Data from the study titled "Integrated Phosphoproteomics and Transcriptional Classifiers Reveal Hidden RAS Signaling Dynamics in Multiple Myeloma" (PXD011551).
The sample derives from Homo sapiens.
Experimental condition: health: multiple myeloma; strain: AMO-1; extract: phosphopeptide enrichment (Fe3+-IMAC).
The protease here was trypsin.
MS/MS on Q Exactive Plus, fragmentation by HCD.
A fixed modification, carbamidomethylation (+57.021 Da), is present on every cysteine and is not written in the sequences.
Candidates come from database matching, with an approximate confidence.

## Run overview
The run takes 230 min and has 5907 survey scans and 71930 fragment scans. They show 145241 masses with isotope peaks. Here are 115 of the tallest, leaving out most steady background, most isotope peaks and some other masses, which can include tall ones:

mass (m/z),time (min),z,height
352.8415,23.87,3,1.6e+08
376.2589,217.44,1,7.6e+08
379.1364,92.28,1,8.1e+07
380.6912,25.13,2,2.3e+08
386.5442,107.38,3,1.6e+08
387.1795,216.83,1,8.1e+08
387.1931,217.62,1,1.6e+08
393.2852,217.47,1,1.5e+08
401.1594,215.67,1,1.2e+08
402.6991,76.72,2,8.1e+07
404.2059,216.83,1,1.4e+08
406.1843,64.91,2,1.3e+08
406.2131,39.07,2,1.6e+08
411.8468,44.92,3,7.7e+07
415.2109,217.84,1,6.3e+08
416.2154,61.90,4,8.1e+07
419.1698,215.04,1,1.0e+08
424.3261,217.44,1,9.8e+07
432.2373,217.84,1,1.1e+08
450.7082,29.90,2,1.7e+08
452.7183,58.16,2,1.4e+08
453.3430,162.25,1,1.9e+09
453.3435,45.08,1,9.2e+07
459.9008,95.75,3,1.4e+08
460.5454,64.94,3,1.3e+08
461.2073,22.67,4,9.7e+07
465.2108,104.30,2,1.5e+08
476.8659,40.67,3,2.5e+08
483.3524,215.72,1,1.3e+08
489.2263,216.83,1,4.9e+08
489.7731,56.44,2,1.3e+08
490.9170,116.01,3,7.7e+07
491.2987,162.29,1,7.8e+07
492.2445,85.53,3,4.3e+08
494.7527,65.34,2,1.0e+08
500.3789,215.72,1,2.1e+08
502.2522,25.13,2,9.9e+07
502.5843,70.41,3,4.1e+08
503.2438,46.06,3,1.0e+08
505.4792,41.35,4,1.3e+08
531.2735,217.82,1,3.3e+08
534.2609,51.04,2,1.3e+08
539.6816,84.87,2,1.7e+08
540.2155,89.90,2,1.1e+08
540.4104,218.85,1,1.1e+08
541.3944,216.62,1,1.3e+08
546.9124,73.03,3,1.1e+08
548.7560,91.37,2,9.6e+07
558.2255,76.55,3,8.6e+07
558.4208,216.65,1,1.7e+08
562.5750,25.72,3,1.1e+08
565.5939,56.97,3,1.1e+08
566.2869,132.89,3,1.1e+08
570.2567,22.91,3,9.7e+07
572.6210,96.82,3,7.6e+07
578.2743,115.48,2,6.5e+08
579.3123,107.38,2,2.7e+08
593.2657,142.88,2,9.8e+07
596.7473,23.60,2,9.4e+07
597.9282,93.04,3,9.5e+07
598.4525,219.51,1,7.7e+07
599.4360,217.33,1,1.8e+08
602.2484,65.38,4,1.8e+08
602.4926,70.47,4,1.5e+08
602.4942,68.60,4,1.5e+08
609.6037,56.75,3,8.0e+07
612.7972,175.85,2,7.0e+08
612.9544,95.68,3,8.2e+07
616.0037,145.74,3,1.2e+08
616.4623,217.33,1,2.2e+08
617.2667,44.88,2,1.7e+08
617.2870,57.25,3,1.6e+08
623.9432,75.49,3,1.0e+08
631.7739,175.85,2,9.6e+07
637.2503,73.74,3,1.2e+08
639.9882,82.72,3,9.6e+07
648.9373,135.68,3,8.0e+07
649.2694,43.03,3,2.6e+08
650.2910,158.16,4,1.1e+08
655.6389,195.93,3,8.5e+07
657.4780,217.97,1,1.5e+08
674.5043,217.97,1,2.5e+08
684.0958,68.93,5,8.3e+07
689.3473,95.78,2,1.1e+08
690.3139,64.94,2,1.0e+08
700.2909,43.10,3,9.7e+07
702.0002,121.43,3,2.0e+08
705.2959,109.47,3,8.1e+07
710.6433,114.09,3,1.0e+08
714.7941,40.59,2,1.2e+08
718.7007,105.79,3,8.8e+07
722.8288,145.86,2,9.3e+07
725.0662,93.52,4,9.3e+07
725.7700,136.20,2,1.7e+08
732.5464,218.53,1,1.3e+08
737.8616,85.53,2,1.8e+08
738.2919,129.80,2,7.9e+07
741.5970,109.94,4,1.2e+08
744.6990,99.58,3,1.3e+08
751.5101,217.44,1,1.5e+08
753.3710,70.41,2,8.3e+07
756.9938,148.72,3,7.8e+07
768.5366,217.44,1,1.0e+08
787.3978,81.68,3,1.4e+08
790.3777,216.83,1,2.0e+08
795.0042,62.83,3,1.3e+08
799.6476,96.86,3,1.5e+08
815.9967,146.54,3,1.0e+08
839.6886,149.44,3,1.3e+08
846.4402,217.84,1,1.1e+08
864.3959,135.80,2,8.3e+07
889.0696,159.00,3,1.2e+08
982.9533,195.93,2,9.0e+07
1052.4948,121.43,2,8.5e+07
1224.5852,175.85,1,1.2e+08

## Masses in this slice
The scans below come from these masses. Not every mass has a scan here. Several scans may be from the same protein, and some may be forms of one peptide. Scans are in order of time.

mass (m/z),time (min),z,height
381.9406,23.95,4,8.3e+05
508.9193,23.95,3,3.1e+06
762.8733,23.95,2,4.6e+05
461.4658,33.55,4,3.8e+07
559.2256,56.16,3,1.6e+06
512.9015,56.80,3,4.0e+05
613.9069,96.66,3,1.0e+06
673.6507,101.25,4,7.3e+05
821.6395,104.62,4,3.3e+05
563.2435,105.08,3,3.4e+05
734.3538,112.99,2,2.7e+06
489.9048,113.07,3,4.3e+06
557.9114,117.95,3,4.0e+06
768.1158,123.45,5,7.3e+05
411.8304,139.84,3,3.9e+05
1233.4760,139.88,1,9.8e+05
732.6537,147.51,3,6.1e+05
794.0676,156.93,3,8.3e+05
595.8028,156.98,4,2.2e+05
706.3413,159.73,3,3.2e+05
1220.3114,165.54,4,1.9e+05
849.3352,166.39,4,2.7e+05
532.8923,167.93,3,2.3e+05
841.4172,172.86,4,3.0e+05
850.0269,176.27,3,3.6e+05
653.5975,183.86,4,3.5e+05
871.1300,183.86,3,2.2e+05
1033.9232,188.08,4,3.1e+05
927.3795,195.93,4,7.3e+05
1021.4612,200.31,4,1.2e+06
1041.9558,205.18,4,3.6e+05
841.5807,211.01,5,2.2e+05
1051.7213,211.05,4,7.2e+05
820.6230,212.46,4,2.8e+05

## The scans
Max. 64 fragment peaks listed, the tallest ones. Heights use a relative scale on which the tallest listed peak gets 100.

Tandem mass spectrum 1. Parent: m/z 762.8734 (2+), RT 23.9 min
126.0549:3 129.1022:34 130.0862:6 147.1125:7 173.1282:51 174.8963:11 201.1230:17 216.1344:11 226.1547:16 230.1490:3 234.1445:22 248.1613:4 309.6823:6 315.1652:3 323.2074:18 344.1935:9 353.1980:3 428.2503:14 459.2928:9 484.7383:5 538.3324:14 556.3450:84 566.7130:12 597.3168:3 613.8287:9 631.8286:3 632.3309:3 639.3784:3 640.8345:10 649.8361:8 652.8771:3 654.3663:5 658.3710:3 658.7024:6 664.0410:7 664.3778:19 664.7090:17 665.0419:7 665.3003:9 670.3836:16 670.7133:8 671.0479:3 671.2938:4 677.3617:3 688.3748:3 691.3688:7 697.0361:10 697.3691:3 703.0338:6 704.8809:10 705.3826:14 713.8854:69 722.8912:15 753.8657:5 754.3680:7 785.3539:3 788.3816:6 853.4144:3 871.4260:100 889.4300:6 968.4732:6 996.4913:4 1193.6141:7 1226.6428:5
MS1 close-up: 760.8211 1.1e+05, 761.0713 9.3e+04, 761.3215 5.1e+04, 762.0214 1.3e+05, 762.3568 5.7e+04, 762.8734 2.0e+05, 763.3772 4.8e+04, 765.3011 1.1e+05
Top hit: TVNSTRET(ph)PPKSK (prob. 98%)
Identified fragments: 129.1022 [y1-H2O]; 130.0862 [y1-NH3]; 147.1125 [y1]; 173.1282 [a2]; 201.1230 [b2]; 216.1344 [y2-H2O]; 226.1547 [internal-PK]; 234.1445 [y2]; 315.1652 [b3]; 323.2074 [internal-PPK]; 459.2928 [y4]; 484.7383 [b9-H3PO4^2]; 538.3324 [y5-H2O]; 556.3450 [y5]; 597.3168 [b11-H3PO4^2]; 613.8287 [y11-H3PO4^2]; 639.3784 [y6-H3PO4]; 640.8345 [b12-H3PO4^2]; 713.8854 [parent-H3PO4^2]; 753.8657 [parent-H2O^2]; 754.3680 [parent-H2O^2 M+1]; 788.3816 [b7]; 871.4260 [b8-H3PO4]; 968.4732 [b9-H3PO4]; 1226.6428 [y11-H3PO4]

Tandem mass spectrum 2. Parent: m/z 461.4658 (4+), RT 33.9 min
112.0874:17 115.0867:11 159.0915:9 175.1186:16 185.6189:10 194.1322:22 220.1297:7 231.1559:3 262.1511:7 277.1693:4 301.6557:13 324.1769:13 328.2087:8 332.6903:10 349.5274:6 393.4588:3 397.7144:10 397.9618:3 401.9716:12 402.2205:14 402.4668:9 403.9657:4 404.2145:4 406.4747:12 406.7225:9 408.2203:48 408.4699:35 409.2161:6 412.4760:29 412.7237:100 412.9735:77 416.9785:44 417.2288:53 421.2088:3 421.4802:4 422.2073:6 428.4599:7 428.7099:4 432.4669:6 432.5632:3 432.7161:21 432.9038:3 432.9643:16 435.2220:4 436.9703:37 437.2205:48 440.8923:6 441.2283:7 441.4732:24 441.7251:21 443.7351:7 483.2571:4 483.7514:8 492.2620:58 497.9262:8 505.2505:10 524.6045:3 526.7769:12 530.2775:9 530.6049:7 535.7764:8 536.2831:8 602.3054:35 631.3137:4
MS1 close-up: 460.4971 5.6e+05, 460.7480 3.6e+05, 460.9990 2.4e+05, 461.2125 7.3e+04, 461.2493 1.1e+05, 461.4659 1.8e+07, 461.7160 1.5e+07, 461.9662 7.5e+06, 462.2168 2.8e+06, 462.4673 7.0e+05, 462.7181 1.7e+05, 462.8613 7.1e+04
Top hit: no reliable match

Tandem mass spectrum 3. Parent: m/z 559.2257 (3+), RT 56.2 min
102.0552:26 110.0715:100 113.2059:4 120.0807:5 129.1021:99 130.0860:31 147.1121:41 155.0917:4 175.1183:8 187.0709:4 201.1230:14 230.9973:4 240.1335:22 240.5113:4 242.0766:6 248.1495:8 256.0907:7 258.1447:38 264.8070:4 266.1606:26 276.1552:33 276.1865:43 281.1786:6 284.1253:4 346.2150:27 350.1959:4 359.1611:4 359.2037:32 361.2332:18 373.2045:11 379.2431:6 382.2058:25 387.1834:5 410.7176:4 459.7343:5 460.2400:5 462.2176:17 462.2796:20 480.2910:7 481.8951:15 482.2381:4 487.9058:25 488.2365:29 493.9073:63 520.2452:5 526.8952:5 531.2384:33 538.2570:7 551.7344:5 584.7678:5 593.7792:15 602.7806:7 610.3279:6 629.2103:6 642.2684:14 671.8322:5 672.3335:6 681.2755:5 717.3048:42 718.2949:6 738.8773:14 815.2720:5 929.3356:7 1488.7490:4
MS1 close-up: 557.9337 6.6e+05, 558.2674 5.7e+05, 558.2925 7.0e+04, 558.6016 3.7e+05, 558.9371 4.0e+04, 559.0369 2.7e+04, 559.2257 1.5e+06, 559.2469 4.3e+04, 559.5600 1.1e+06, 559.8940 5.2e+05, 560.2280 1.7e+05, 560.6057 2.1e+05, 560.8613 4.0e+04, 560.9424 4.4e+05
Top hit: HKLTVS(ph)DGES(ph)GEEK (prob. 80%); alternatively HKLT(ph)VSDGES(ph)GEEK (prob. 20%)
These differ only in where the modification sits.
Identified fragments (best match): 102.0552 [immonium E]; 110.0715 [immonium H]; 129.1021 [y1-H2O]; 130.0860 [y1-NH3]; 147.1121 [y1]; 187.0709 [internal-GE]; 201.1230 [internal-TV]; 248.1495 [b2-H2O]; 258.1447 [y2-H2O]; 266.1606 [b2]; 276.1552 [y2]; 281.1786 [b5-H2O^2]; 361.2332 [b3-H2O]; 379.2431 [b3]; 382.2058 [b7-H3PO4^2]; 387.1834 [y3-H2O]; 410.7176 [b8-H3PO4^2]; 462.2176 [y4]; 462.2796 [b4-H2O]; 480.2910 [b4]; 531.2384 [y5-H3PO4]; 629.2103 [y5]; 717.3048 [y7-H3PO4]; 815.2720 [y7]

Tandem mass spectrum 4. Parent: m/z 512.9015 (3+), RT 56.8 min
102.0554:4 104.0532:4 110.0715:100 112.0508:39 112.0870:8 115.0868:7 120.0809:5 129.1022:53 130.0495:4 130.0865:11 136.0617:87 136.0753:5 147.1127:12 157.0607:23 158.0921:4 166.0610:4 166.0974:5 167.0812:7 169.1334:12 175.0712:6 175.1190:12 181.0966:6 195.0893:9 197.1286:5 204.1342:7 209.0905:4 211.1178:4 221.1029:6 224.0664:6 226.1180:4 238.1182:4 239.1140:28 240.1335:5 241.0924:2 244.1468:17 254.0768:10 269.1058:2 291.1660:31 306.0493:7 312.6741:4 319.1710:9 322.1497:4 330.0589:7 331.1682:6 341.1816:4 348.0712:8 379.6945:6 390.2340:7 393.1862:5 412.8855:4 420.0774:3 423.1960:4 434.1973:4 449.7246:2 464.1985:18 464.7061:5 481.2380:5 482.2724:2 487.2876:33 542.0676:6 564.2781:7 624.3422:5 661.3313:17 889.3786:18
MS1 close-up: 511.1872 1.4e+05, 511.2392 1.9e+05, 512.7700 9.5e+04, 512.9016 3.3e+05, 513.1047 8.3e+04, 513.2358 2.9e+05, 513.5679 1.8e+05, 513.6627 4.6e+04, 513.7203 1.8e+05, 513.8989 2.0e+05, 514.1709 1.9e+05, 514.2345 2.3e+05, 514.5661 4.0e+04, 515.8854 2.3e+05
Top hit: DS(ph)SGNKIMHPVSGK (prob. 50%); alternatively DSS(ph)GNKIMHPVSGK (prob. 40%)
These differ only in where the modification sits.
Identified fragments (best match): 104.0532 [immonium M]; 110.0715 [immonium H]; 129.1022 [y1-H2O]; 130.0865 [y1-NH3]; 147.1127 [y1]; 204.1342 [y2]; 244.1468 [y5^2]; 291.1660 [y3]; 312.6741 [y6^2]; 341.1816 [internal-PVSG]; 390.2340 [y4]; 487.2876 [y5]; 624.3422 [y6]

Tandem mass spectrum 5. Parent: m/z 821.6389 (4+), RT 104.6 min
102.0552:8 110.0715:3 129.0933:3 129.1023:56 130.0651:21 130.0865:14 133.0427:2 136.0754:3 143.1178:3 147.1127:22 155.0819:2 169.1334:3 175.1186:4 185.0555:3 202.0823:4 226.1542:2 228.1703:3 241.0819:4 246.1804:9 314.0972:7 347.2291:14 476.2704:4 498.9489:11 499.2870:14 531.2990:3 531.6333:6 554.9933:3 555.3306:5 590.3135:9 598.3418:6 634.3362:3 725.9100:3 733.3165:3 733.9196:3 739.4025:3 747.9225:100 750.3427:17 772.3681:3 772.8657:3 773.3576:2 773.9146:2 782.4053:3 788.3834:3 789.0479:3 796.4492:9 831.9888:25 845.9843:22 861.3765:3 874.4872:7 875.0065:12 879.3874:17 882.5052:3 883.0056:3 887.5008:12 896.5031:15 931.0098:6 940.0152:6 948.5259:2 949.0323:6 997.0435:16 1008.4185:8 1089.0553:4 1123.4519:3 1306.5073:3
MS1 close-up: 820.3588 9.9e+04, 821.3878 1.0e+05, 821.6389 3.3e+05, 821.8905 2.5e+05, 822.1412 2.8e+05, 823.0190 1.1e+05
Top hit: VKTTPLRRPTETNPVTSNS(ph)DEECNETVK with an M+1 precursor (prob. 85%); alternatively VKTTPLRRPTETNPVTS(ph)NSDEECNETVK with an M+1 precursor (prob. 5%)
These differ only in where the modification sits.
Identified fragments (best match): 102.0552 [immonium E]; 129.1023 [y1-H2O]; 130.0865 [y1-NH3]; 133.0427 [immonium C(cam)]; 147.1127 [y1]; 202.0823 [internal-SN]; 228.1703 [b2]; 246.1804 [y2]; 347.2291 [y3]; 476.2704 [y4]; 498.9489 [b13^3]; 499.2870 [b13^3 M+1]; 531.2990 [b14^3]; 531.6333 [b14^3 M+1]; 590.3135 [y5]; 733.3165 [y6-NH3]; 739.4025 [b13-NH3^2]; 747.9225 [b13^2]; 750.3427 [y6]; 796.4492 [b14^2]; 845.9843 [b15^2]; 861.3765 [y7-H2O]; 879.3874 [y7]; 887.5008 [b16-H2O^2]; 896.5031 [b16^2]; 931.0098 [b17-H2O^2]; 940.0152 [b17^2]; 997.0435 [b18^2]; 1008.4185 [y8]; 1089.0553 [b20-H3PO4^2]; 1123.4519 [y9]; 1306.5073 [y11-H3PO4]

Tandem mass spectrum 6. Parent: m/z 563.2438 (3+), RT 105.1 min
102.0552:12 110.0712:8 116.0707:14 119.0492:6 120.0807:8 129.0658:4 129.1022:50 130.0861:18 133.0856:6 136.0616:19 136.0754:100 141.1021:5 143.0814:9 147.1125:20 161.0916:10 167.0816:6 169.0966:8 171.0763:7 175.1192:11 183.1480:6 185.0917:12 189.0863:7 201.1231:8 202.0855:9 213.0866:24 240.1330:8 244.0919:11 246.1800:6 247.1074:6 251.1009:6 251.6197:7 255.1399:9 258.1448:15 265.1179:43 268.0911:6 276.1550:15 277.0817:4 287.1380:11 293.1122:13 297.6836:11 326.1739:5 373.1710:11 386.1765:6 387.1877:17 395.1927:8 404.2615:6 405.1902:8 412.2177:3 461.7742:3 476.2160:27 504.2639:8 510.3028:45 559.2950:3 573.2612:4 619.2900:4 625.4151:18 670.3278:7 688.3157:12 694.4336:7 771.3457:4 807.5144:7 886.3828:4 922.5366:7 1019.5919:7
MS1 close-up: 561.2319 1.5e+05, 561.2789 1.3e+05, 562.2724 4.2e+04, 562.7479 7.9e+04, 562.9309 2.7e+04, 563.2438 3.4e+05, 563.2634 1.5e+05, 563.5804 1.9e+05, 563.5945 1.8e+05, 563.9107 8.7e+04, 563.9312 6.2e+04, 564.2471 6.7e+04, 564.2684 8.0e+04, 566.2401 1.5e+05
Top hit: M(ox)EKAPIDTS(ph)DVEEK (prob. 70%); alternatively M(ox)EKAPIDT(ph)SDVEEK (prob. 30%)
These differ only in where the modification sits.
Identified fragments (best match): 102.0552 [immonium E]; 129.1022 [y1-H2O]; 130.0861 [y1-NH3]; 147.1125 [y1]; 213.0866 [b2-CH4SO]; 258.1448 [y2-H2O]; 276.1550 [y2]; 277.0817 [b2]; 287.1380 [b5^2]; 387.1877 [y3-H2O]; 405.1902 [y3]; 412.2177 [b4-CH4SO]; 476.2160 [b4]; 504.2639 [y4]; 573.2612 [b5]; 619.2900 [y5]; 688.3157 [y6-H3PO4]

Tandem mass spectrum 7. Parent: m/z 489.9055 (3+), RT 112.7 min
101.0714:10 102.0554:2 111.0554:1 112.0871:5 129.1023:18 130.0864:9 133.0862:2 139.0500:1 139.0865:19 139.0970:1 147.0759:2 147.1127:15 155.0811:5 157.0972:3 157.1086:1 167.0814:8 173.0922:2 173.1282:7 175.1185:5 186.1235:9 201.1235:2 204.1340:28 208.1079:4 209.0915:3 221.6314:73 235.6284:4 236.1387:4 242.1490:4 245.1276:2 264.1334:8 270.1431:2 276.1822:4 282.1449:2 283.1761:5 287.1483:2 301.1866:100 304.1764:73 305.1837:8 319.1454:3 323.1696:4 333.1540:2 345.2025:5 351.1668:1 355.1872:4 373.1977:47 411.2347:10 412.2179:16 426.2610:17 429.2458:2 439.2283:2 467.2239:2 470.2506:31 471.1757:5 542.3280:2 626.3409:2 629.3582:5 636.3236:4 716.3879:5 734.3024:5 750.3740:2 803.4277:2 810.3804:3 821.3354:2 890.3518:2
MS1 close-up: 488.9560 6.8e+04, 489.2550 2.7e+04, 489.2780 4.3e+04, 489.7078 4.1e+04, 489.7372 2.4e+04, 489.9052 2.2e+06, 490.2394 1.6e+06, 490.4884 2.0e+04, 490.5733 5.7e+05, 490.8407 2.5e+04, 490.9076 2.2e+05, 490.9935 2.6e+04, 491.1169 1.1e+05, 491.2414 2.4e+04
Top hit: RFS(ph)PPSSSLQPGK (prob. 99%)
Identified fragments: 101.0714 [immonium Q]; 112.0871 [immonium R-NH3]; 129.1023 [y1-H2O]; 130.0864 [y1-NH3]; 147.1127 [y1]; 155.0811 [internal-PG]; 173.1282 [internal-SL-CO]; 186.1235 [y2-H2O]; 201.1235 [internal-SL]; 204.1340 [y2]; 235.6284 [b4-H3PO4^2]; 242.1490 [internal-LQ]; 264.1334 [internal-PPS-H2O]; 276.1822 [a2]; 282.1449 [internal-PPS]; 283.1761 [y3-H2O]; 287.1483 [b2-NH3]; 301.1866 [y3]; 304.1764 [b2]; 373.1977 [b3-H3PO4]; 411.2347 [y4-H2O]; 412.2179 [y4-NH3]; 429.2458 [y4]; 470.2506 [b4-H3PO4]; 471.1757 [b3]; 542.3280 [y5]; 629.3582 [y6]; 716.3879 [y7]; 734.3024 [b6-H2O]; 803.4277 [y8]; 821.3354 [b7-H2O]

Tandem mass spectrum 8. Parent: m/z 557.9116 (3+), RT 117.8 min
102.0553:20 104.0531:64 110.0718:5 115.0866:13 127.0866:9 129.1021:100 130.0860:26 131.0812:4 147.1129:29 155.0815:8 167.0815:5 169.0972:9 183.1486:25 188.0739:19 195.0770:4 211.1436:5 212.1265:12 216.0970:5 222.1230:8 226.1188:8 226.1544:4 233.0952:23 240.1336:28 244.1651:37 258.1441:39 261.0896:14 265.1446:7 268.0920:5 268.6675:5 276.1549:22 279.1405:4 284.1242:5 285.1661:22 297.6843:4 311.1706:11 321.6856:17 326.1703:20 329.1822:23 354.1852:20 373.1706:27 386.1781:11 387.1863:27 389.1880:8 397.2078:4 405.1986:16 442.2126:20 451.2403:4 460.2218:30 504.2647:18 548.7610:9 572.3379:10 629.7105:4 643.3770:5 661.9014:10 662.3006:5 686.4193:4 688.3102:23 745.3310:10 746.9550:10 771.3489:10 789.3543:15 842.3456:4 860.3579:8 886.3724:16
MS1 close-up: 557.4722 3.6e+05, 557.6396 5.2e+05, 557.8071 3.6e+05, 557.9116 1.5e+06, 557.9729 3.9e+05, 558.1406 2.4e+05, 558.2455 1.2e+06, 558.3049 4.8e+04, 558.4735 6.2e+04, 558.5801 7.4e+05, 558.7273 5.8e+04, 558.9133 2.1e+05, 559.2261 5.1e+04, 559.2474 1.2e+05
Top hit: MEKAPIDTS(ph)DVEEK (prob. 80%); alternatively MEKAPIDT(ph)SDVEEK (prob. 20%)
These differ only in where the modification sits.
Identified fragments (best match): 102.0553 [immonium E]; 104.0531 [immonium M]; 129.1021 [y1-H2O]; 130.0860 [y1-NH3]; 147.1129 [y1]; 233.0952 [a2]; 258.1441 [y2-H2O]; 261.0896 [b2]; 276.1549 [y2]; 279.1405 [b5^2]; 311.1706 [internal-EKA-H2O]; 326.1703 [internal-PID]; 329.1822 [internal-EKA]; 387.1863 [y3-H2O]; 389.1880 [b3]; 397.2078 [internal-APID]; 405.1986 [y3]; 442.2126 [b4-H2O]; 460.2218 [b4]; 504.2647 [y4]; 688.3102 [y6-H3PO4]; 789.3543 [y7-H3PO4]

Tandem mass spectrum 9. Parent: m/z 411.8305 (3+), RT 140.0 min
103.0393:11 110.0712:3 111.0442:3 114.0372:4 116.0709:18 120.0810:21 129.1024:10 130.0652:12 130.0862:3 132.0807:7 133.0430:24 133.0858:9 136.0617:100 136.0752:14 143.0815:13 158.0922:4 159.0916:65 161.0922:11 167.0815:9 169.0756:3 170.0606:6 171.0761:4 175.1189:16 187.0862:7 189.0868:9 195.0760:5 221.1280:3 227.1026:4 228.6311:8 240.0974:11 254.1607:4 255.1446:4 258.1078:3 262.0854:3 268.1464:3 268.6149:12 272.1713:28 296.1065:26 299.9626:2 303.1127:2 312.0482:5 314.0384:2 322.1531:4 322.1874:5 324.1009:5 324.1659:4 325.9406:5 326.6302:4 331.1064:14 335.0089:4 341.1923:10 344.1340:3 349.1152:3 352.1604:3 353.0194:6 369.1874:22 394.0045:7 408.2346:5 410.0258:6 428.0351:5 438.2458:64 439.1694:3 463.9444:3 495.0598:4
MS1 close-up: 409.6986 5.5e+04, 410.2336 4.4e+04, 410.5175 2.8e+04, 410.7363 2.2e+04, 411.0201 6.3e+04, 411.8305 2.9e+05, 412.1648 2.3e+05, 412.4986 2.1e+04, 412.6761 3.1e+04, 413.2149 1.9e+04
Top hit: AADVFMCS(ph)PR (prob. 95%)
Identified fragments: 120.0810 [immonium F]; 133.0430 [immonium C(cam)]; 143.0815 [b2]; 158.0922 [y1-NH3]; 175.1189 [y1]; 240.0974 [b3-H2O]; 254.1607 [y2-H2O]; 255.1446 [y2-NH3]; 258.1078 [b3]; 272.1713 [y2]; 341.1923 [y3-H3PO4]; 439.1694 [y3]

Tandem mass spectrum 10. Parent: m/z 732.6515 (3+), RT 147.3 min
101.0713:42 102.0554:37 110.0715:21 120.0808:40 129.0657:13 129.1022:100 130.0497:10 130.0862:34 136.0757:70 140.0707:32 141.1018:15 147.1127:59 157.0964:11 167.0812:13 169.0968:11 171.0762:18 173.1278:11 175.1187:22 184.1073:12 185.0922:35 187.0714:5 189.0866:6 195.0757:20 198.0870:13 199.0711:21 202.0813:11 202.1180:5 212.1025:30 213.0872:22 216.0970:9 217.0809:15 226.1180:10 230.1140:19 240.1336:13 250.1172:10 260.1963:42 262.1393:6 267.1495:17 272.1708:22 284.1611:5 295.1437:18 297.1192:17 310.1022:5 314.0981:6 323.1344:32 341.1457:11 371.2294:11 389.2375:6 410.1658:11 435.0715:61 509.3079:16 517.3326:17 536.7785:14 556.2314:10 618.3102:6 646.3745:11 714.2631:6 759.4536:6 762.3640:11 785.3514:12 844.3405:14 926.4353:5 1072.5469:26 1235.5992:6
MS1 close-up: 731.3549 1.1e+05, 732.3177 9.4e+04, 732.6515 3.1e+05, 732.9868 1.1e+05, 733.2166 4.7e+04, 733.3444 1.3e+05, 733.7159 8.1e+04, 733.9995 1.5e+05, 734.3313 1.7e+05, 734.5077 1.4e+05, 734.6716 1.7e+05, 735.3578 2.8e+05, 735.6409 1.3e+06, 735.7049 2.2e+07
Top hit: QTQSESSNYDS(ph)ELEKEIK with an M+1 precursor (prob. 99%)
Identified fragments: 101.0713 [a1]; 102.0554 [immonium E]; 129.1022 [y1-H2O]; 130.0862 [y1-NH3]; 136.0757 [immonium Y]; 147.1127 [y1]; 202.1180 [a2]; 212.1025 [b2-H2O]; 213.0872 [b2-NH3]; 230.1140 [b2]; 260.1963 [y2]; 341.1457 [b3-NH3]; 371.2294 [y3-H2O]; 389.2375 [y3]; 517.3326 [y4]; 536.7785 [y9-H3PO4^2]; 556.2314 [b5-H2O]; 618.3102 [y10-H3PO4^2]; 646.3745 [y5]; 759.4536 [y6]; 762.3640 [y13-H3PO4^2]; 844.3405 [b8-H2O]; 1072.5469 [y9-H3PO4]; 1235.5992 [y10-H3PO4]

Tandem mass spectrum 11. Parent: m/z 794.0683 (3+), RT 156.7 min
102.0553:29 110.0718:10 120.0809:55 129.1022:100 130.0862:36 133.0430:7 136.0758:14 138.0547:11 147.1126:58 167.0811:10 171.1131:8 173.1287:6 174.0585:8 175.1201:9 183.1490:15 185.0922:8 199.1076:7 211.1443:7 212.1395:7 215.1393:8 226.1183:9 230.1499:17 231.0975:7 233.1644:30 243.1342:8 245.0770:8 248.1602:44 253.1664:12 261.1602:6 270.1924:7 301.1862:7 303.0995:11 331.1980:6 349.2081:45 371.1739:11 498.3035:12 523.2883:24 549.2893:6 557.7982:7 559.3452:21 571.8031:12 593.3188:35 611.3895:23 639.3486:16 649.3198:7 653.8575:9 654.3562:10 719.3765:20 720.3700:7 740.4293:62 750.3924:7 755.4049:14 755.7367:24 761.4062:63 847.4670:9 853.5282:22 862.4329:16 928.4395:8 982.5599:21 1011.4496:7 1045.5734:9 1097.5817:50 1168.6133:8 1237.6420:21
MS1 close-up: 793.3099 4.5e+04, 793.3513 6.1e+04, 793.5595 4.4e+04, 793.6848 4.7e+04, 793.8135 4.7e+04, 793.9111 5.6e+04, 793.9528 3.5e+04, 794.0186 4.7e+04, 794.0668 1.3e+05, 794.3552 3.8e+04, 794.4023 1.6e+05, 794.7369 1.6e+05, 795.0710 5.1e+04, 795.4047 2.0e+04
Top hit: LREVIEIEDAS(ph)PTKCPITTK (prob. 99%)
Identified fragments: 102.0553 [immonium E]; 129.1022 [y1-H2O]; 130.0862 [y1-NH3]; 133.0430 [immonium C(cam)]; 147.1126 [y1]; 171.1131 [internal-PT-CO]; 183.1490 [internal-PI-CO]; 199.1076 [internal-PT]; 211.1443 [internal-PI]; 215.1393 [internal-IT]; 230.1499 [y2-H2O]; 243.1342 [internal-IE]; 245.0770 [internal-ED]; 248.1602 [y2]; 253.1664 [b2-NH3]; 270.1924 [b2]; 331.1980 [y3-H2O]; 349.2081 [y3]; 371.1739 [internal-CPI]; 498.3035 [b4]; 523.2883 [y9^2]; 549.2893 [b9^2]; 557.7982 [y10-H3PO4^2]; 559.3452 [y5]; 593.3188 [y11-H3PO4^2]; 611.3895 [b5]; 719.3765 [y6]; 740.4293 [b6]; 761.4062 [parent-H3PO4^3]; 847.4670 [y7]; 862.4329 [b15-H3PO4^2]; 982.5599 [b8]; 1045.5734 [y9]; 1097.5817 [b9]; 1168.6133 [b10]; 1237.6420 [b11-H3PO4]

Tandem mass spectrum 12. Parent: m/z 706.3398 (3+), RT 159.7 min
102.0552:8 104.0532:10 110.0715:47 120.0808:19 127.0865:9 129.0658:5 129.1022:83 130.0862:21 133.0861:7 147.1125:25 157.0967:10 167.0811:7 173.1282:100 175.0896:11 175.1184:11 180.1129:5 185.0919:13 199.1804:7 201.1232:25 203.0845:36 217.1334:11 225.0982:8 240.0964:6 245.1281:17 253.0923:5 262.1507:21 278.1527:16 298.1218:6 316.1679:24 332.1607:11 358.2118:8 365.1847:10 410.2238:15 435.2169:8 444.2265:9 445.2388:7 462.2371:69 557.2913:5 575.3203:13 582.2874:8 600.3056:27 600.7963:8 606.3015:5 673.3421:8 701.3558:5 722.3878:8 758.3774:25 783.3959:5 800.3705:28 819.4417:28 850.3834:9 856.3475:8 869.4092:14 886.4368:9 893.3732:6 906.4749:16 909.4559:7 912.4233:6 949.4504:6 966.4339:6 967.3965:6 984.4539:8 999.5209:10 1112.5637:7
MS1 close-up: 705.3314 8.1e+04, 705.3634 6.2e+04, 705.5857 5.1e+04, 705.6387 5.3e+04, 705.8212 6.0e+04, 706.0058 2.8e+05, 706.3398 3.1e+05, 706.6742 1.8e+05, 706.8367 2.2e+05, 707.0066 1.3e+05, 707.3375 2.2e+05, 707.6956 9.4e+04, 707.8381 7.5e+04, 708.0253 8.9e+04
Top hit: SLENRMS(ph)PSKSPFLPSMK with an M+1 precursor (prob. 90%); alternatively SLENRMSPS(ph)KSPFLPSMK with an M+1 precursor (prob. 10%)
These differ only in where the modification sits.
Identified fragments (best match): 102.0552 [immonium E]; 104.0532 [immonium M]; 120.0808 [immonium F]; 129.1022 [y1-H2O]; 130.0862 [y1-NH3]; 147.1125 [y1]; 157.0967 [internal-PS-CO]; 167.0811 [internal-PS-H2O]; 173.1282 [a2]; 185.0919 [internal-PS]; 201.1232 [b2]; 217.1334 [internal-PF-CO]; 245.1281 [internal-PF]; 278.1527 [y2]; 332.1607 [internal-SPF]; 358.2118 [internal-PFL]; 365.1847 [y3]; 410.2238 [y7^2]; 444.2265 [y4-H2O]; 462.2371 [y4]; 575.3203 [y5]; 600.3056 [b5]; 673.3421 [parent-H3PO4^3]; 722.3878 [y6]; 800.3705 [b7-H3PO4]; 819.4417 [y7]; 906.4749 [y8]; 909.4559 [y16-H3PO4^2]; 984.4539 [b9-H3PO4]

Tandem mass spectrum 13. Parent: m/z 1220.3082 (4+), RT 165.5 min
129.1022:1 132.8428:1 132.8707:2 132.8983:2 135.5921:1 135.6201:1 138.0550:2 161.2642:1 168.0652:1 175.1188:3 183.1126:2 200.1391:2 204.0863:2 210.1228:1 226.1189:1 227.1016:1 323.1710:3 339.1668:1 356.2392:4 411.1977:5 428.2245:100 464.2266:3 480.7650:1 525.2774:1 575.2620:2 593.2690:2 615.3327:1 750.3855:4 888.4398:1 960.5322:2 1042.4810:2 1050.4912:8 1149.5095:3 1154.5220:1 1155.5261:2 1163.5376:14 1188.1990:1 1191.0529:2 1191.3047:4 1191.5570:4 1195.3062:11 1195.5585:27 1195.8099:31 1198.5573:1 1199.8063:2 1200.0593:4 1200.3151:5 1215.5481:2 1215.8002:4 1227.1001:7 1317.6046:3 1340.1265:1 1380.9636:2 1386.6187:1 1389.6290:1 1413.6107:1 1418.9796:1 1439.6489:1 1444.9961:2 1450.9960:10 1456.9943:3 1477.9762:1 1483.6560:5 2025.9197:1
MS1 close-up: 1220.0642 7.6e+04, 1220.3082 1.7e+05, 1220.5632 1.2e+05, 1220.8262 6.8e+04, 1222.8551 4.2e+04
Top hit: unassigned

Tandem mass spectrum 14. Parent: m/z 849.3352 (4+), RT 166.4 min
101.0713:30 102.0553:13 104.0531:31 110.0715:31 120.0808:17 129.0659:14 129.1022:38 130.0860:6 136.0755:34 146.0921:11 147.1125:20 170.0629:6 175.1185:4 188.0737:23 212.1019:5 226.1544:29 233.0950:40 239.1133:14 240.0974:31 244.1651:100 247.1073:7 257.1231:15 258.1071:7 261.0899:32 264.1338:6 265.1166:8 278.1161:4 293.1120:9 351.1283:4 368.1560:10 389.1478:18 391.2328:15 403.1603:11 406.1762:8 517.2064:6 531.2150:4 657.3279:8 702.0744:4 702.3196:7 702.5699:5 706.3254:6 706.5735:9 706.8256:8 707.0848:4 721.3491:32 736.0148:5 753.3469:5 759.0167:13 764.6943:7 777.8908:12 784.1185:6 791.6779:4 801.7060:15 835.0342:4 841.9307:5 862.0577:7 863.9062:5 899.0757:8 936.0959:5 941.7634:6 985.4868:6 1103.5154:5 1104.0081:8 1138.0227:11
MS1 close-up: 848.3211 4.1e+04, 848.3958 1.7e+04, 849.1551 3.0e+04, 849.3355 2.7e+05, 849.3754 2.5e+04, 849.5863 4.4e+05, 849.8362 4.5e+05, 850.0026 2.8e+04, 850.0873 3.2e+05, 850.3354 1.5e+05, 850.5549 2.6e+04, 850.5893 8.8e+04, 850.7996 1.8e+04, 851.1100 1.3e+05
Top hit: MEQQYES(ph)S(ph)S(ph)DGTEKLPEREEICHFPK (prob. 30%); alternatively MEQQY(ph)ES(ph)S(ph)SDGTEKLPEREEICHFPK (prob. 20%); alternatively MEQQY(ph)ES(ph)SS(ph)DGTEKLPEREEICHFPK (prob. 15%); alternatively MEQQY(ph)ESS(ph)S(ph)DGTEKLPEREEICHFPK (prob. 15%)
These differ only in where the modification sits.
Identified fragments (best match): 101.0713 [immonium Q]; 102.0553 [immonium E]; 104.0531 [immonium M]; 110.0715 [immonium H]; 120.0808 [immonium F]; 129.1022 [y1-H2O]; 130.0860 [y1-NH3]; 136.0755 [immonium Y]; 147.1125 [y1]; 226.1544 [y2-H2O]; 233.0950 [a2]; 240.0974 [internal-EQ-H2O]; 244.1651 [y2]; 257.1231 [internal-QQ]; 258.1071 [internal-EQ]; 261.0899 [b2]; 265.1166 [internal-YE-CO]; 293.1120 [internal-YE]; 389.1478 [b3]; 391.2328 [y3]; 517.2064 [b4]; 657.3279 [y16^3]; 721.3491 [y11^2]; 777.8908 [y12^2]; 841.9307 [y13^2]; 985.4868 [y16^2]

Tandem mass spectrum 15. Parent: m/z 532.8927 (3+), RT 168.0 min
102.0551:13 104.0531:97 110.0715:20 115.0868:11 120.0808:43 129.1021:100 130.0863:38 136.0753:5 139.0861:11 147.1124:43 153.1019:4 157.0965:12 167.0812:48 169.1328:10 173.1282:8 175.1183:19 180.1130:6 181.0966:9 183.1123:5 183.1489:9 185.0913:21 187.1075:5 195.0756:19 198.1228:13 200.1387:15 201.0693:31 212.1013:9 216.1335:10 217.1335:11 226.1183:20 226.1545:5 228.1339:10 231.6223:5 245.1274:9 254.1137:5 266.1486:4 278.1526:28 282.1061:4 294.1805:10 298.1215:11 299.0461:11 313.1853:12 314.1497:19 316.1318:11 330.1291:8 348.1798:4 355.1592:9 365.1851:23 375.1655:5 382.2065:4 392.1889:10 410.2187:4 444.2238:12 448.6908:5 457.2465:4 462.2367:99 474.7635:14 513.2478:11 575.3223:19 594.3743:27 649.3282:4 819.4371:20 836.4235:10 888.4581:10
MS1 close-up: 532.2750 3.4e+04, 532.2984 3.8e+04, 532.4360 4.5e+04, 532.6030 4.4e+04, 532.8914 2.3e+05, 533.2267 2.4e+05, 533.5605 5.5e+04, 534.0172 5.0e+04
Top hit: MS(ph)PSKS(ph)PFLPSMK (prob. 90%)
Identified fragments: 104.0531 [immonium M]; 120.0808 [immonium F]; 129.1021 [y1-H2O]; 130.0863 [y1-NH3]; 147.1124 [y1]; 157.0965 [internal-PS-CO]; 167.0812 [internal-PS-H2O]; 185.0913 [internal-PS]; 198.1228 [internal-SK-H2O]; 201.0693 [b2-H3PO4]; 216.1335 [internal-SK]; 217.1335 [internal-PF-CO]; 231.6223 [y4^2]; 245.1274 [internal-PF]; 278.1526 [y2]; 298.1215 [b3-H3PO4]; 299.0461 [b2]; 313.1853 [internal-PSK]; 316.1318 [internal-PSM]; 365.1851 [y3]; 410.2187 [y7^2]; 444.2238 [y4-H2O]; 462.2367 [y4]; 513.2478 [b5-H3PO4]; 575.3223 [y5]; 819.4371 [y7]; 888.4581 [y8-H3PO4]

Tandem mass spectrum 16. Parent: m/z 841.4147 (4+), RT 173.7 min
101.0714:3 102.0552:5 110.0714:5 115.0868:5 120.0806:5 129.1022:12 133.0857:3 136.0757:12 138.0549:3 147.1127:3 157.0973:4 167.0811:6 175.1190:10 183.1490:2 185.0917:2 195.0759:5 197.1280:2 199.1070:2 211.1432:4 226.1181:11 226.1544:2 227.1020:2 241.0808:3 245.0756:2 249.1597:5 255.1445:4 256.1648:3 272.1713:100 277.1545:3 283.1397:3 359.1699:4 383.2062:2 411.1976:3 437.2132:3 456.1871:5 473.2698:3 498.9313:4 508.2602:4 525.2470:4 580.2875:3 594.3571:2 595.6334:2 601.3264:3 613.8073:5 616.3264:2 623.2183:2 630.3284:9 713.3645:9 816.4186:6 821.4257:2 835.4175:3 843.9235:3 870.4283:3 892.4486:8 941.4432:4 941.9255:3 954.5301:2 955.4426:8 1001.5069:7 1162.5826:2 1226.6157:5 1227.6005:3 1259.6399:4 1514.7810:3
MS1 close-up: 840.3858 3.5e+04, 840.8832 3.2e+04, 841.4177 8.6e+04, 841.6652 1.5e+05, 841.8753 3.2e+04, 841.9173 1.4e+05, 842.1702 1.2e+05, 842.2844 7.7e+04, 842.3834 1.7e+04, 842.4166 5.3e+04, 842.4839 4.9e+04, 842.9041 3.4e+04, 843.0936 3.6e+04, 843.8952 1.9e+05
Top hit: VGVPPQNPRPSLNSAPS(ph)PFNPQGQSQITDPR (prob. 75%); alternatively VGVPPQNPRPSLNS(ph)APSPFNPQGQSQITDPR (prob. 10%)
These differ only in where the modification sits.
Identified fragments (best match): 101.0714 [immonium Q]; 120.0806 [immonium F]; 129.1022 [a2]; 157.0973 [b2]; 167.0811 [internal-PS-H2O]; 175.1190 [y1]; 185.0917 [internal-PS]; 197.1280 [internal-VP]; 226.1181 [internal-PQ]; 255.1445 [y2-NH3]; 256.1648 [b3]; 272.1713 [y2]; 283.1397 [internal-PQG]; 359.1699 [internal-PFN]; 411.1976 [internal-PQGQ]; 437.2132 [internal-PPQN]; 473.2698 [b9^2]; 601.3264 [y5]; 613.8073 [y11^2]; 623.2183 [internal-PS(ph)PFN]; 816.4186 [y7]; 1001.5069 [y9]; 1226.6157 [y11]; 1514.7810 [b15]

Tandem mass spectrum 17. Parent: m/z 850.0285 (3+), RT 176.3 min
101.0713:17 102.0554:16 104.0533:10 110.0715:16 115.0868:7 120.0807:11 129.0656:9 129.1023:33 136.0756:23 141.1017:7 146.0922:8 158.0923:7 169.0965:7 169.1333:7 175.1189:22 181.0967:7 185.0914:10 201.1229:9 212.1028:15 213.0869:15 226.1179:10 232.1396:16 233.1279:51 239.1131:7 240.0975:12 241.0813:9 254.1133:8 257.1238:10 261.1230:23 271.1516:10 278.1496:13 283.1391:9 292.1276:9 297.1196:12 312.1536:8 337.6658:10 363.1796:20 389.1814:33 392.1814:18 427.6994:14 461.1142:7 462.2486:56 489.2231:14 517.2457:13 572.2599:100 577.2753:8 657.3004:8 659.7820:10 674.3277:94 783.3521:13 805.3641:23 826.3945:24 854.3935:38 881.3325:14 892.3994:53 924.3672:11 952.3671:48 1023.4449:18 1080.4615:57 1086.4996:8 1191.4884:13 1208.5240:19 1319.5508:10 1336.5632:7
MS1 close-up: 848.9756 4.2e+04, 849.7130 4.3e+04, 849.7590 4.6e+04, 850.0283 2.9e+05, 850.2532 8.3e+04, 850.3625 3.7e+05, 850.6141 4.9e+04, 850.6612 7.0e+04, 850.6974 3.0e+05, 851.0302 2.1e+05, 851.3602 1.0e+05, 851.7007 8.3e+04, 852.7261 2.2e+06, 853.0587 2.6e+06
Top hit: RNSMT(ph)PNAPYQQGMSMPDVMGR (prob. 98%)
Identified fragments: 101.0713 [immonium Q]; 104.0533 [immonium M]; 136.0756 [immonium Y]; 141.1017 [internal-AP-CO]; 158.0923 [y1-NH3]; 169.0965 [internal-AP]; 175.1189 [y1]; 185.0914 [internal-PD-CO]; 212.1028 [internal-PN]; 213.0869 [internal-PD]; 232.1396 [y2]; 233.1279 [internal-PY-CO]; 257.1238 [internal-QQ]; 261.1230 [internal-PY]; 271.1516 [b2]; 283.1391 [internal-PNA]; 292.1276 [internal-YQ]; 312.1536 [internal-PDV]; 337.6658 [y6^2]; 363.1796 [y3]; 389.1814 [internal-PYQ]; 392.1814 [b7-H3PO4^2]; 427.6994 [b8-H3PO4^2]; 462.2486 [y4]; 489.2231 [b4]; 572.2599 [b5-H3PO4]; 577.2753 [y5]; 657.3004 [y6-NH3]; 659.7820 [y12-H2O^2]; 674.3277 [y6]; 783.3521 [b7-H3PO4]; 805.3641 [y7]; 854.3935 [b8-H3PO4]; 881.3325 [b7]; 892.3994 [y8]; 952.3671 [b8]; 1023.4449 [y9]; 1080.4615 [y10]; 1191.4884 [y11-NH3]; 1208.5240 [y11]; 1319.5508 [y12-NH3]; 1336.5632 [y12]

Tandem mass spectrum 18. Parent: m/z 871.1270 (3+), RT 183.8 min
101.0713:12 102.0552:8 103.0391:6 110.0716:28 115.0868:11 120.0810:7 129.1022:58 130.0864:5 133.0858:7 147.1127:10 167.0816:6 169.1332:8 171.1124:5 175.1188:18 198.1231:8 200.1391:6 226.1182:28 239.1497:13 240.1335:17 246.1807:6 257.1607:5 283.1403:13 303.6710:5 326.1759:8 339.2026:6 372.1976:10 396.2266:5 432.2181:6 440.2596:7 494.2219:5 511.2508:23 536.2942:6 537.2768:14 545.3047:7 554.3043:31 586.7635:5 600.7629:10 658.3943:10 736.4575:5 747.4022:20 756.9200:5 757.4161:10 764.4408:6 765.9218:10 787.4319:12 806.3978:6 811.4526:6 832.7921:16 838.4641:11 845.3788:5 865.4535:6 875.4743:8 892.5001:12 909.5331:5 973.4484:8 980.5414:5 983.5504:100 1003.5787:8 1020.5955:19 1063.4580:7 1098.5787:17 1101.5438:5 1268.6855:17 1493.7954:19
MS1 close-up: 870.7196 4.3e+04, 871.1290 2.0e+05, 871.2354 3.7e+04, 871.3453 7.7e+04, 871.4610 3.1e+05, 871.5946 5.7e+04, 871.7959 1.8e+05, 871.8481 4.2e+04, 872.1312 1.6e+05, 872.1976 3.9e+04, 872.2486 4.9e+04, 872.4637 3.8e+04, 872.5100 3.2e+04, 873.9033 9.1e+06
Top hit: QSRIS(ph)PIQKPQGLDPVEILQER (prob. 95%)
Identified fragments: 101.0713 [a1]; 102.0552 [immonium E]; 171.1124 [internal-GL]; 175.1188 [y1]; 198.1231 [internal-PQ-CO]; 226.1182 [internal-PQ]; 257.1607 [internal-QK]; 283.1403 [internal-PQG]; 339.2026 [internal-PIQ]; 372.1976 [b3]; 396.2266 [internal-PQGL]; 432.2181 [y3]; 511.2508 [internal-PQGLD]; 545.3047 [y4]; 554.3043 [b5-H3PO4]; 658.3943 [y5]; 747.4022 [y13^2]; 764.4408 [b7-H3PO4]; 765.9218 [b14-H3PO4^2]; 787.4319 [y6]; 806.3978 [b14-NH3^2]; 811.4526 [y14^2]; 838.4641 [parent-H3PO4^3]; 865.4535 [parent-NH3^3]; 875.4743 [y15^2]; 892.5001 [b8-H3PO4]; 973.4484 [b8-NH3]; 980.5414 [y17^2]; 983.5504 [y8]; 1020.5955 [b9-H3PO4]; 1098.5787 [y9]; 1101.5438 [b9-NH3]; 1268.6855 [y11]; 1493.7954 [y13]

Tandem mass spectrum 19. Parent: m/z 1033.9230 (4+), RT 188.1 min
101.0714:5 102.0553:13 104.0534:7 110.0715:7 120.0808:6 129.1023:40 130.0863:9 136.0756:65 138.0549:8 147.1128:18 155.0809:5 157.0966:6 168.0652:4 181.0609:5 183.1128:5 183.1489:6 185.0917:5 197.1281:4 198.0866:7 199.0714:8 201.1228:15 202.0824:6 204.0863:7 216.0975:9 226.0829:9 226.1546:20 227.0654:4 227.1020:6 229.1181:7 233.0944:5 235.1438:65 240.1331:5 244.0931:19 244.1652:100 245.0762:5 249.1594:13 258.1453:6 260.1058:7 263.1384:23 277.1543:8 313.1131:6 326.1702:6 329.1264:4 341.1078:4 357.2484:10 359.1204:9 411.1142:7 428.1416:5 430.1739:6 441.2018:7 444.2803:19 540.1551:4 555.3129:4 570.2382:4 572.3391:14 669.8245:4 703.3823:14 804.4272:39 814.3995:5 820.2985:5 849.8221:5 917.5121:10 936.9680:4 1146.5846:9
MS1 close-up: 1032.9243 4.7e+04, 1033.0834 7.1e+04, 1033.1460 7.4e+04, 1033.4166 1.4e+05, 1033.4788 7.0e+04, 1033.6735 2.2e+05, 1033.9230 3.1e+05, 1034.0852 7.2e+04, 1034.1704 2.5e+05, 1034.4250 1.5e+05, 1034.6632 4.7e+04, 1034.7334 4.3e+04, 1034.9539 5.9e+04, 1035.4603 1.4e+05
Top hit: YVES(ph)DDEKPLDDET(ph)VNEDASNENSENDITMQSLPK with an M+2 precursor (prob. 40%); alternatively YVES(ph)DDEKPLDDETVNEDAS(ph)NENSENDITMQSLPK with an M+2 precursor (prob. 15%); alternatively YVES(ph)DDEKPLDDETVNEDASNENS(ph)ENDITMQSLPK with an M+2 precursor (prob. 15%)
These differ only in where the modification sits.
Identified fragments (best match): 101.0714 [immonium Q]; 102.0553 [immonium E]; 104.0534 [immonium M]; 129.1023 [y1-H2O]; 130.0863 [y1-NH3]; 136.0756 [immonium Y]; 147.1128 [y1]; 183.1128 [internal-SL-H2O]; 198.0866 [internal-QS-H2O]; 201.1228 [internal-SL]; 202.0824 [internal-SN]; 216.0975 [internal-QS]; 226.0829 [internal-NE-H2O]; 226.1546 [y2-H2O]; 227.0654 [internal-DE-H2O]; 229.1181 [internal-VE]; 233.0944 [internal-TM]; 235.1438 [a2]; 240.1331 [internal-EK-H2O]; 244.0931 [internal-NE]; 244.1652 [y2]; 245.0762 [internal-DE]; 258.1453 [internal-EK]; 260.1058 [internal-MQ]; 263.1384 [b2]; 326.1702 [internal-PLD]; 341.1078 [internal-NED-H2O]; 357.2484 [y3]; 359.1204 [internal-NED]; 444.2803 [y4]; 555.3129 [y5-NH3]; 570.2382 [internal-PLDDE]; 572.3391 [y5]; 703.3823 [y6]; 804.4272 [y7]; 820.2985 [b7-H3PO4]; 849.8221 [b14-H3PO4^2]; 917.5121 [y8]; 1146.5846 [y10]

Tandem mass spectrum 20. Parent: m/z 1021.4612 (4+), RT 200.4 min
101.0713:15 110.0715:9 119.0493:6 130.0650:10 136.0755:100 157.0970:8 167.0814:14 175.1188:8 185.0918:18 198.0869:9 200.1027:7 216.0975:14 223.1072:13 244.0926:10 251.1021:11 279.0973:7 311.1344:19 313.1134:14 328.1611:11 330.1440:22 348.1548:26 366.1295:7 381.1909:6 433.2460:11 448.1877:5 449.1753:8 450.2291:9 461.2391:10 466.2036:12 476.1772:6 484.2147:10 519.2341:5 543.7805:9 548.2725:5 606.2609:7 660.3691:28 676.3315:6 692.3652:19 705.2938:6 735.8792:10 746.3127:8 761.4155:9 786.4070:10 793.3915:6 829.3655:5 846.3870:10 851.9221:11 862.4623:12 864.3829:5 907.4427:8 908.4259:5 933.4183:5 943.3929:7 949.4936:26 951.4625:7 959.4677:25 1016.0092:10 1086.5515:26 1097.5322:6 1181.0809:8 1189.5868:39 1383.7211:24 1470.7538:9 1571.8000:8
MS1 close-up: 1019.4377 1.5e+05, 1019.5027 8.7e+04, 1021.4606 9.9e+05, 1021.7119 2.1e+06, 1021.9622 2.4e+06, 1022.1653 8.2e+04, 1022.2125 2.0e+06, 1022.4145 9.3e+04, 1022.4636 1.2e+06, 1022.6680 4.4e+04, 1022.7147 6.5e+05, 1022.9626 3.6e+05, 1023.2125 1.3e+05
Top hit: QAQSS(ph)PPWSYDQSYPSYLSQMTSPSIHSTTPLSSTR (prob. 65%); alternatively QAQS(ph)SPPWSYDQSYPSYLSQMTSPSIHSTTPLSSTR (prob. 10%); alternatively QAQSSPPWS(ph)YDQSYPSYLSQMTSPSIHSTTPLSSTR (prob. 10%); alternatively QAQSSPPWSYDQS(ph)YPSYLSQMTSPSIHSTTPLSSTR (prob. 5%)
These differ only in where the modification sits.
Identified fragments (best match): 101.0713 [a1]; 110.0715 [immonium H]; 136.0755 [immonium Y]; 157.0970 [internal-PS-CO]; 167.0814 [internal-PS-H2O]; 175.1188 [y1]; 185.0918 [internal-PS]; 198.0869 [internal-QS-H2O]; 200.1027 [b2]; 216.0975 [internal-QS]; 223.1072 [internal-SY-CO]; 244.0926 [internal-DQ]; 251.1021 [internal-SY]; 279.0973 [internal-YD]; 311.1344 [b3-NH3]; 328.1611 [b3]; 330.1440 [internal-SYP-H2O]; 348.1548 [internal-SYP]; 366.1295 [internal-SYD]; 381.1909 [internal-PPW]; 448.1877 [internal-SQMT]; 450.2291 [y4]; 461.2391 [internal-PSYL]; 484.2147 [b5-H3PO4]; 543.7805 [y10^2]; 548.2725 [internal-PSYLS]; 660.3691 [y6]; 676.3315 [internal-PSYLSQ]; 692.3652 [y13^2]; 735.8792 [y14^2]; 746.3127 [internal-PPWSYD]; 761.4155 [y7]; 786.4070 [y15^2]; 793.3915 [y22^3]; 851.9221 [y16^2]; 862.4623 [y8]; 907.4427 [y17-NH3^2]; 949.4936 [y9]; 959.4677 [y18^2]; 1016.0092 [y19^2]; 1086.5515 [y10]; 1181.0809 [y22-NH3^2]; 1189.5868 [y22^2]; 1383.7211 [y13]; 1470.7538 [y14]; 1571.8000 [y15]

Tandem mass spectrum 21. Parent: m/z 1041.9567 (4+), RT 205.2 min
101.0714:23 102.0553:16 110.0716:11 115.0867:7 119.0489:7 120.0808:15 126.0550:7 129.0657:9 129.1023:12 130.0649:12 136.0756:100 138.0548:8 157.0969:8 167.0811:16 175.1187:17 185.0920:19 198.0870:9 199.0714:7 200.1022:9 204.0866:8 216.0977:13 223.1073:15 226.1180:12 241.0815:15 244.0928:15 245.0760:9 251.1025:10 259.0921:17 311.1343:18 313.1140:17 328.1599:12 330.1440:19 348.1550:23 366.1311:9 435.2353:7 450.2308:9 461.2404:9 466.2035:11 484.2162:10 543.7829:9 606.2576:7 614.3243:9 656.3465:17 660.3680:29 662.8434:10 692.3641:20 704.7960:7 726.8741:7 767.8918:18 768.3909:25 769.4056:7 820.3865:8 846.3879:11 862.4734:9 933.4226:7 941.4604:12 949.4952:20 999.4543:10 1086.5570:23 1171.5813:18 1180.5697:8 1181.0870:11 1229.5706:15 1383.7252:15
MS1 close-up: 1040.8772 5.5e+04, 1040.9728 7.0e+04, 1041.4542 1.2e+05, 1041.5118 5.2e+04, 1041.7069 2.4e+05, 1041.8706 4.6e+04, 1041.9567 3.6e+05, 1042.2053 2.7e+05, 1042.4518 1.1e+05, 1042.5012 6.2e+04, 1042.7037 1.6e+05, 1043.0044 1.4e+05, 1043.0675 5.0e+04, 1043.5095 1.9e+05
Top hit: QAQSS(ph)PPWSYDQSYPSYLSQMTS(ph)PSIHSTTPLSSTR with an M+2 precursor (prob. 85%)
Identified fragments: 101.0714 [a1]; 110.0716 [immonium H]; 136.0756 [immonium Y]; 157.0969 [internal-PS-CO]; 167.0811 [internal-PS-H2O]; 175.1187 [y1]; 185.0920 [internal-PS]; 198.0870 [internal-QS-H2O]; 200.1022 [b2]; 216.0977 [internal-QS]; 223.1073 [internal-SY-CO]; 244.0928 [internal-DQ]; 251.1025 [internal-SY]; 311.1343 [b3-NH3]; 328.1599 [b3]; 330.1440 [internal-SYP-H2O]; 348.1550 [internal-SYP]; 366.1311 [internal-SYD]; 435.2353 [internal-PSIH]; 450.2308 [y4]; 461.2404 [internal-PSYL]; 484.2162 [b5-H3PO4]; 543.7829 [y10^2]; 660.3680 [y6]; 692.3641 [y13^2]; 726.8741 [y14-H3PO4^2]; 862.4734 [y8]; 949.4952 [y9]; 999.4543 [y18^2]; 1086.5570 [y10]; 1180.5697 [y22-H3PO4^2]; 1229.5706 [y22^2]; 1383.7252 [y13]

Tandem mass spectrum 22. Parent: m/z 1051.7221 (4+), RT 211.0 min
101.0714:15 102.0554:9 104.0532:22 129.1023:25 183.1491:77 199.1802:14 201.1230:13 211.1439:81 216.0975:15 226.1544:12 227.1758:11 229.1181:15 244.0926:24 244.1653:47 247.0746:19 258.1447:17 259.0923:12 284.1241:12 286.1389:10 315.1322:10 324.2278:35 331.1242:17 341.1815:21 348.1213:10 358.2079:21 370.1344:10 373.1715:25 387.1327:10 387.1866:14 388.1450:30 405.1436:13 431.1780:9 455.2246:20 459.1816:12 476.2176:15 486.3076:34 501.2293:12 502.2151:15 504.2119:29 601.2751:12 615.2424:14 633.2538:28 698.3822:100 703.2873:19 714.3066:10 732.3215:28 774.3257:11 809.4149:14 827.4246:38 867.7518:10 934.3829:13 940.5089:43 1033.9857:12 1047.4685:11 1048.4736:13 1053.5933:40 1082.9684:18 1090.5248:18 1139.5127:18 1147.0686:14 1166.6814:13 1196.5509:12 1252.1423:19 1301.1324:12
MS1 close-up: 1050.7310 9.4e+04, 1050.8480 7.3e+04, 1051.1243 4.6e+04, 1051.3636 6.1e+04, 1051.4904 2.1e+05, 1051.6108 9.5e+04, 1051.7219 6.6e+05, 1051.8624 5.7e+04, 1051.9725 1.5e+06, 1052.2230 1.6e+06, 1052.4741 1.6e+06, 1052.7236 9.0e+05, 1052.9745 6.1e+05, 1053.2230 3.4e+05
Top hit: MDTGVEVSDIGSQDAPIILS(ph)DS(ph)EEEEMIILEPDKNPK (prob. 99%)
Identified fragments: 101.0714 [immonium Q]; 102.0554 [immonium E]; 104.0532 [immonium M]; 129.1023 [y1-H2O]; 183.1491 [internal-PI-CO]; 199.1802 [internal-II-CO]; 201.1230 [internal-VE-CO]; 211.1439 [internal-PI]; 216.0975 [internal-SQ]; 226.1544 [y2-H2O]; 227.1758 [internal-II]; 229.1181 [internal-VE]; 244.0926 [internal-QD]; 244.1653 [y2]; 247.0746 [b2]; 258.1447 [internal-TGV]; 259.0923 [internal-EE]; 284.1241 [internal-DAP]; 286.1389 [internal-GVE]; 315.1322 [internal-QDA]; 324.2278 [internal-PII]; 331.1242 [internal-SQD]; 341.1815 [y3-NH3]; 348.1213 [b3]; 358.2079 [y3]; 373.1715 [internal-DTGV]; 387.1327 [b4-H2O]; 387.1866 [internal-TGVE]; 388.1450 [internal-GSQD]; 405.1436 [b4]; 431.1780 [internal-EVSD]; 455.2246 [internal-PDKN]; 476.2176 [a5]; 486.3076 [y4]; 504.2119 [b5]; 615.2424 [b6-H2O]; 633.2538 [b6]; 698.3822 [y6]; 714.3066 [b7-H2O]; 732.3215 [b7]; 809.4149 [y7-H2O]; 827.4246 [y7]; 934.3829 [b9]; 940.5089 [y8]; 1047.4685 [b10]; 1048.4736 [b10 M+1]; 1053.5933 [y9]; 1082.9684 [y18-H3PO4^2]; 1139.5127 [y19-H3PO4^2]; 1166.6814 [y10]; 1301.1324 [y22-H3PO4^2]

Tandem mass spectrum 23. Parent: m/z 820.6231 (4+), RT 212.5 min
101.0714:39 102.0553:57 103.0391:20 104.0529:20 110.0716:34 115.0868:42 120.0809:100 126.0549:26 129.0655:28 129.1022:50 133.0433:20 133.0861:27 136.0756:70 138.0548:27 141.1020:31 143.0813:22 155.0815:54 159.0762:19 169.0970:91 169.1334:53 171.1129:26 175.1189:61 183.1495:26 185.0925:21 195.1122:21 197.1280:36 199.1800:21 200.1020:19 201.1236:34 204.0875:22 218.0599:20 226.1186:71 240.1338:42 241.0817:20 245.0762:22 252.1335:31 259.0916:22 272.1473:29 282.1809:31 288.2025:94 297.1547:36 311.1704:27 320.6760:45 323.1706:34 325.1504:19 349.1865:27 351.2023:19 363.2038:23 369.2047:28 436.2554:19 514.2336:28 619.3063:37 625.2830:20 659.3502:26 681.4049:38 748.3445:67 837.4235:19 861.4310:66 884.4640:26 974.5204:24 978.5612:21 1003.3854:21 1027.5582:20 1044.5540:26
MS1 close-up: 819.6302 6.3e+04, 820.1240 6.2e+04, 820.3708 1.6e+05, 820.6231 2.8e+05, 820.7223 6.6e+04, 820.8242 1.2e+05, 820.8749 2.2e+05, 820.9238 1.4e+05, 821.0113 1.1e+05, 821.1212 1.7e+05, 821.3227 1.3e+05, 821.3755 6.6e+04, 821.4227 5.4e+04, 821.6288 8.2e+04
Top hit: CGLGQENS(ph)DNEHLVENEVSLLLEESDLR with an M+1 precursor (prob. 60%); alternatively CGLGQENSDNEHLVENEVS(ph)LLLEESDLR with an M+1 precursor (prob. 30%)
These differ only in where the modification sits.
Identified fragments (best match): 101.0714 [immonium Q]; 102.0553 [immonium E]; 110.0716 [immonium H]; 133.0433 [a1]; 175.1189 [y1]; 218.0599 [b2]; 288.2025 [y2]; 619.3063 [y5]; 748.3445 [y6]; 861.4310 [y7]; 974.5204 [y8]; 1003.3854 [b17^2]

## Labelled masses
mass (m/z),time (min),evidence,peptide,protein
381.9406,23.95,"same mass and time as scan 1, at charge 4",TVNSTRET(ph)PPKSK,HP1BP3
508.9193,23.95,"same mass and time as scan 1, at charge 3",TVNSTRET(ph)PPKSK,HP1BP3
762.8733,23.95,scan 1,TVNSTRET(ph)PPKSK,HP1BP3
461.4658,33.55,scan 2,unlabelled,-
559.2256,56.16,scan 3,HKLTVS(ph)DGES(ph)GEEK (site uncertain),ATRX
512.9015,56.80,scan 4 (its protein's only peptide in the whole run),DS(ph)SGNKIMHPVSGK (site uncertain),NUDT9 (rests on one peptide)
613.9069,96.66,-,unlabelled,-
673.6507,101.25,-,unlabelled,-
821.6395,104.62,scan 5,VKTTPLRRPTETNPVTSNS(ph)DEECNETVK with an M+1 precursor (site uncertain),ATRX
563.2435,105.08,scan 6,M(ox)EKAPIDTS(ph)DVEEK (site uncertain),EXOSC9
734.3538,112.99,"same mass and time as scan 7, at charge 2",RFS(ph)PPSSSLQPGK,RUNX2
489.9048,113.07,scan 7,RFS(ph)PPSSSLQPGK,RUNX2
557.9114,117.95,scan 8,MEKAPIDTS(ph)DVEEK (site uncertain),EXOSC9
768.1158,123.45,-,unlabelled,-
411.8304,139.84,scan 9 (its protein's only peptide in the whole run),AADVFMCS(ph)PR,MLXIP (rests on one peptide)
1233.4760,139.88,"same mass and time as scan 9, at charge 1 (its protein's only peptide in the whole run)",AADVFMCS(ph)PR,MLXIP (rests on one peptide)
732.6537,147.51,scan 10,QTQSESSNYDS(ph)ELEKEIK with an M+1 precursor,ATRX
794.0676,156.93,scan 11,LREVIEIEDAS(ph)PTKCPITTK,ATRX
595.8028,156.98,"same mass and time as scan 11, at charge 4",LREVIEIEDAS(ph)PTKCPITTK,ATRX
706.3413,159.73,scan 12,SLENRMS(ph)PSKSPFLPSMK with an M+1 precursor (site uncertain),ARID1B
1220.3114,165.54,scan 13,unlabelled,-
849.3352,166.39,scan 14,MEQQYES(ph)S(ph)S(ph)DGTEKLPEREEICHFPK (only a guess),"ATRX, if the peptide is right"
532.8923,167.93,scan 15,MS(ph)PSKS(ph)PFLPSMK,ARID1B
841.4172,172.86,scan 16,VGVPPQNPRPSLNSAPS(ph)PFNPQGQSQITDPR (site uncertain),RUNX2
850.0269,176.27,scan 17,RNSMT(ph)PNAPYQQGMSMPDVMGR,ARID1B
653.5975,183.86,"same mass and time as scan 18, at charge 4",QSRIS(ph)PIQKPQGLDPVEILQER,SMARCA2
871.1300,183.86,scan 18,QSRIS(ph)PIQKPQGLDPVEILQER,SMARCA2
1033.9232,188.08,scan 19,YVES(ph)DDEKPLDDET(ph)VNEDASNENSENDITMQSLPK with an M+2 precursor (only a guess),"ATRX, if the peptide is right"
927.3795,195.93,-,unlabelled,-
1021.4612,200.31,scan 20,QAQSS(ph)PPWSYDQSYPSYLSQMTSPSIHSTTPLSSTR (site uncertain),RUNX2
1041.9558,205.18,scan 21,QAQSS(ph)PPWSYDQSYPSYLSQMTS(ph)PSIHSTTPLSSTR with an M+2 precursor,RUNX2
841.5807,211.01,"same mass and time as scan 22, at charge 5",MDTGVEVSDIGSQDAPIILS(ph)DS(ph)EEEEMIILEPDKNPK,EXOSC9
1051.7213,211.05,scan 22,MDTGVEVSDIGSQDAPIILS(ph)DS(ph)EEEEMIILEPDKNPK,EXOSC9
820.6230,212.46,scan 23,CGLGQENS(ph)DNEHLVENEVSLLLEESDLR with an M+1 precursor (site uncertain),ATRX

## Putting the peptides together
- Scans 3, 5, 10, 11 and 23: 5 peptides of Transcriptional regulator ATRX (ATRX, P46100). These scans cover residues 627-654, 659-686, 809-826, 1343-1356 and 1517-1536 of its 2492 residues. Scans 14 and 19 may belong here too.
- Scans 6, 8 and 22: 2 peptides of Exosome complex component RRP45 (EXOSC9, Q06265). These scans cover residues 298-311 and 373-409 of its 439 residues.
- Scans 7, 16, 20 and 21: 3 peptides of Runt-related transcription factor 2 (RUNX2, Q13950). These scans cover residues 26-38 and 259-325 of its 521 residues.
- Scans 12, 15 and 17: 3 peptides of AT-rich interactive domain-containing protein 1B (ARID1B, Q8NFD5). These scans cover residues 1321-1342 and 1632-1649 of its 2319 residues.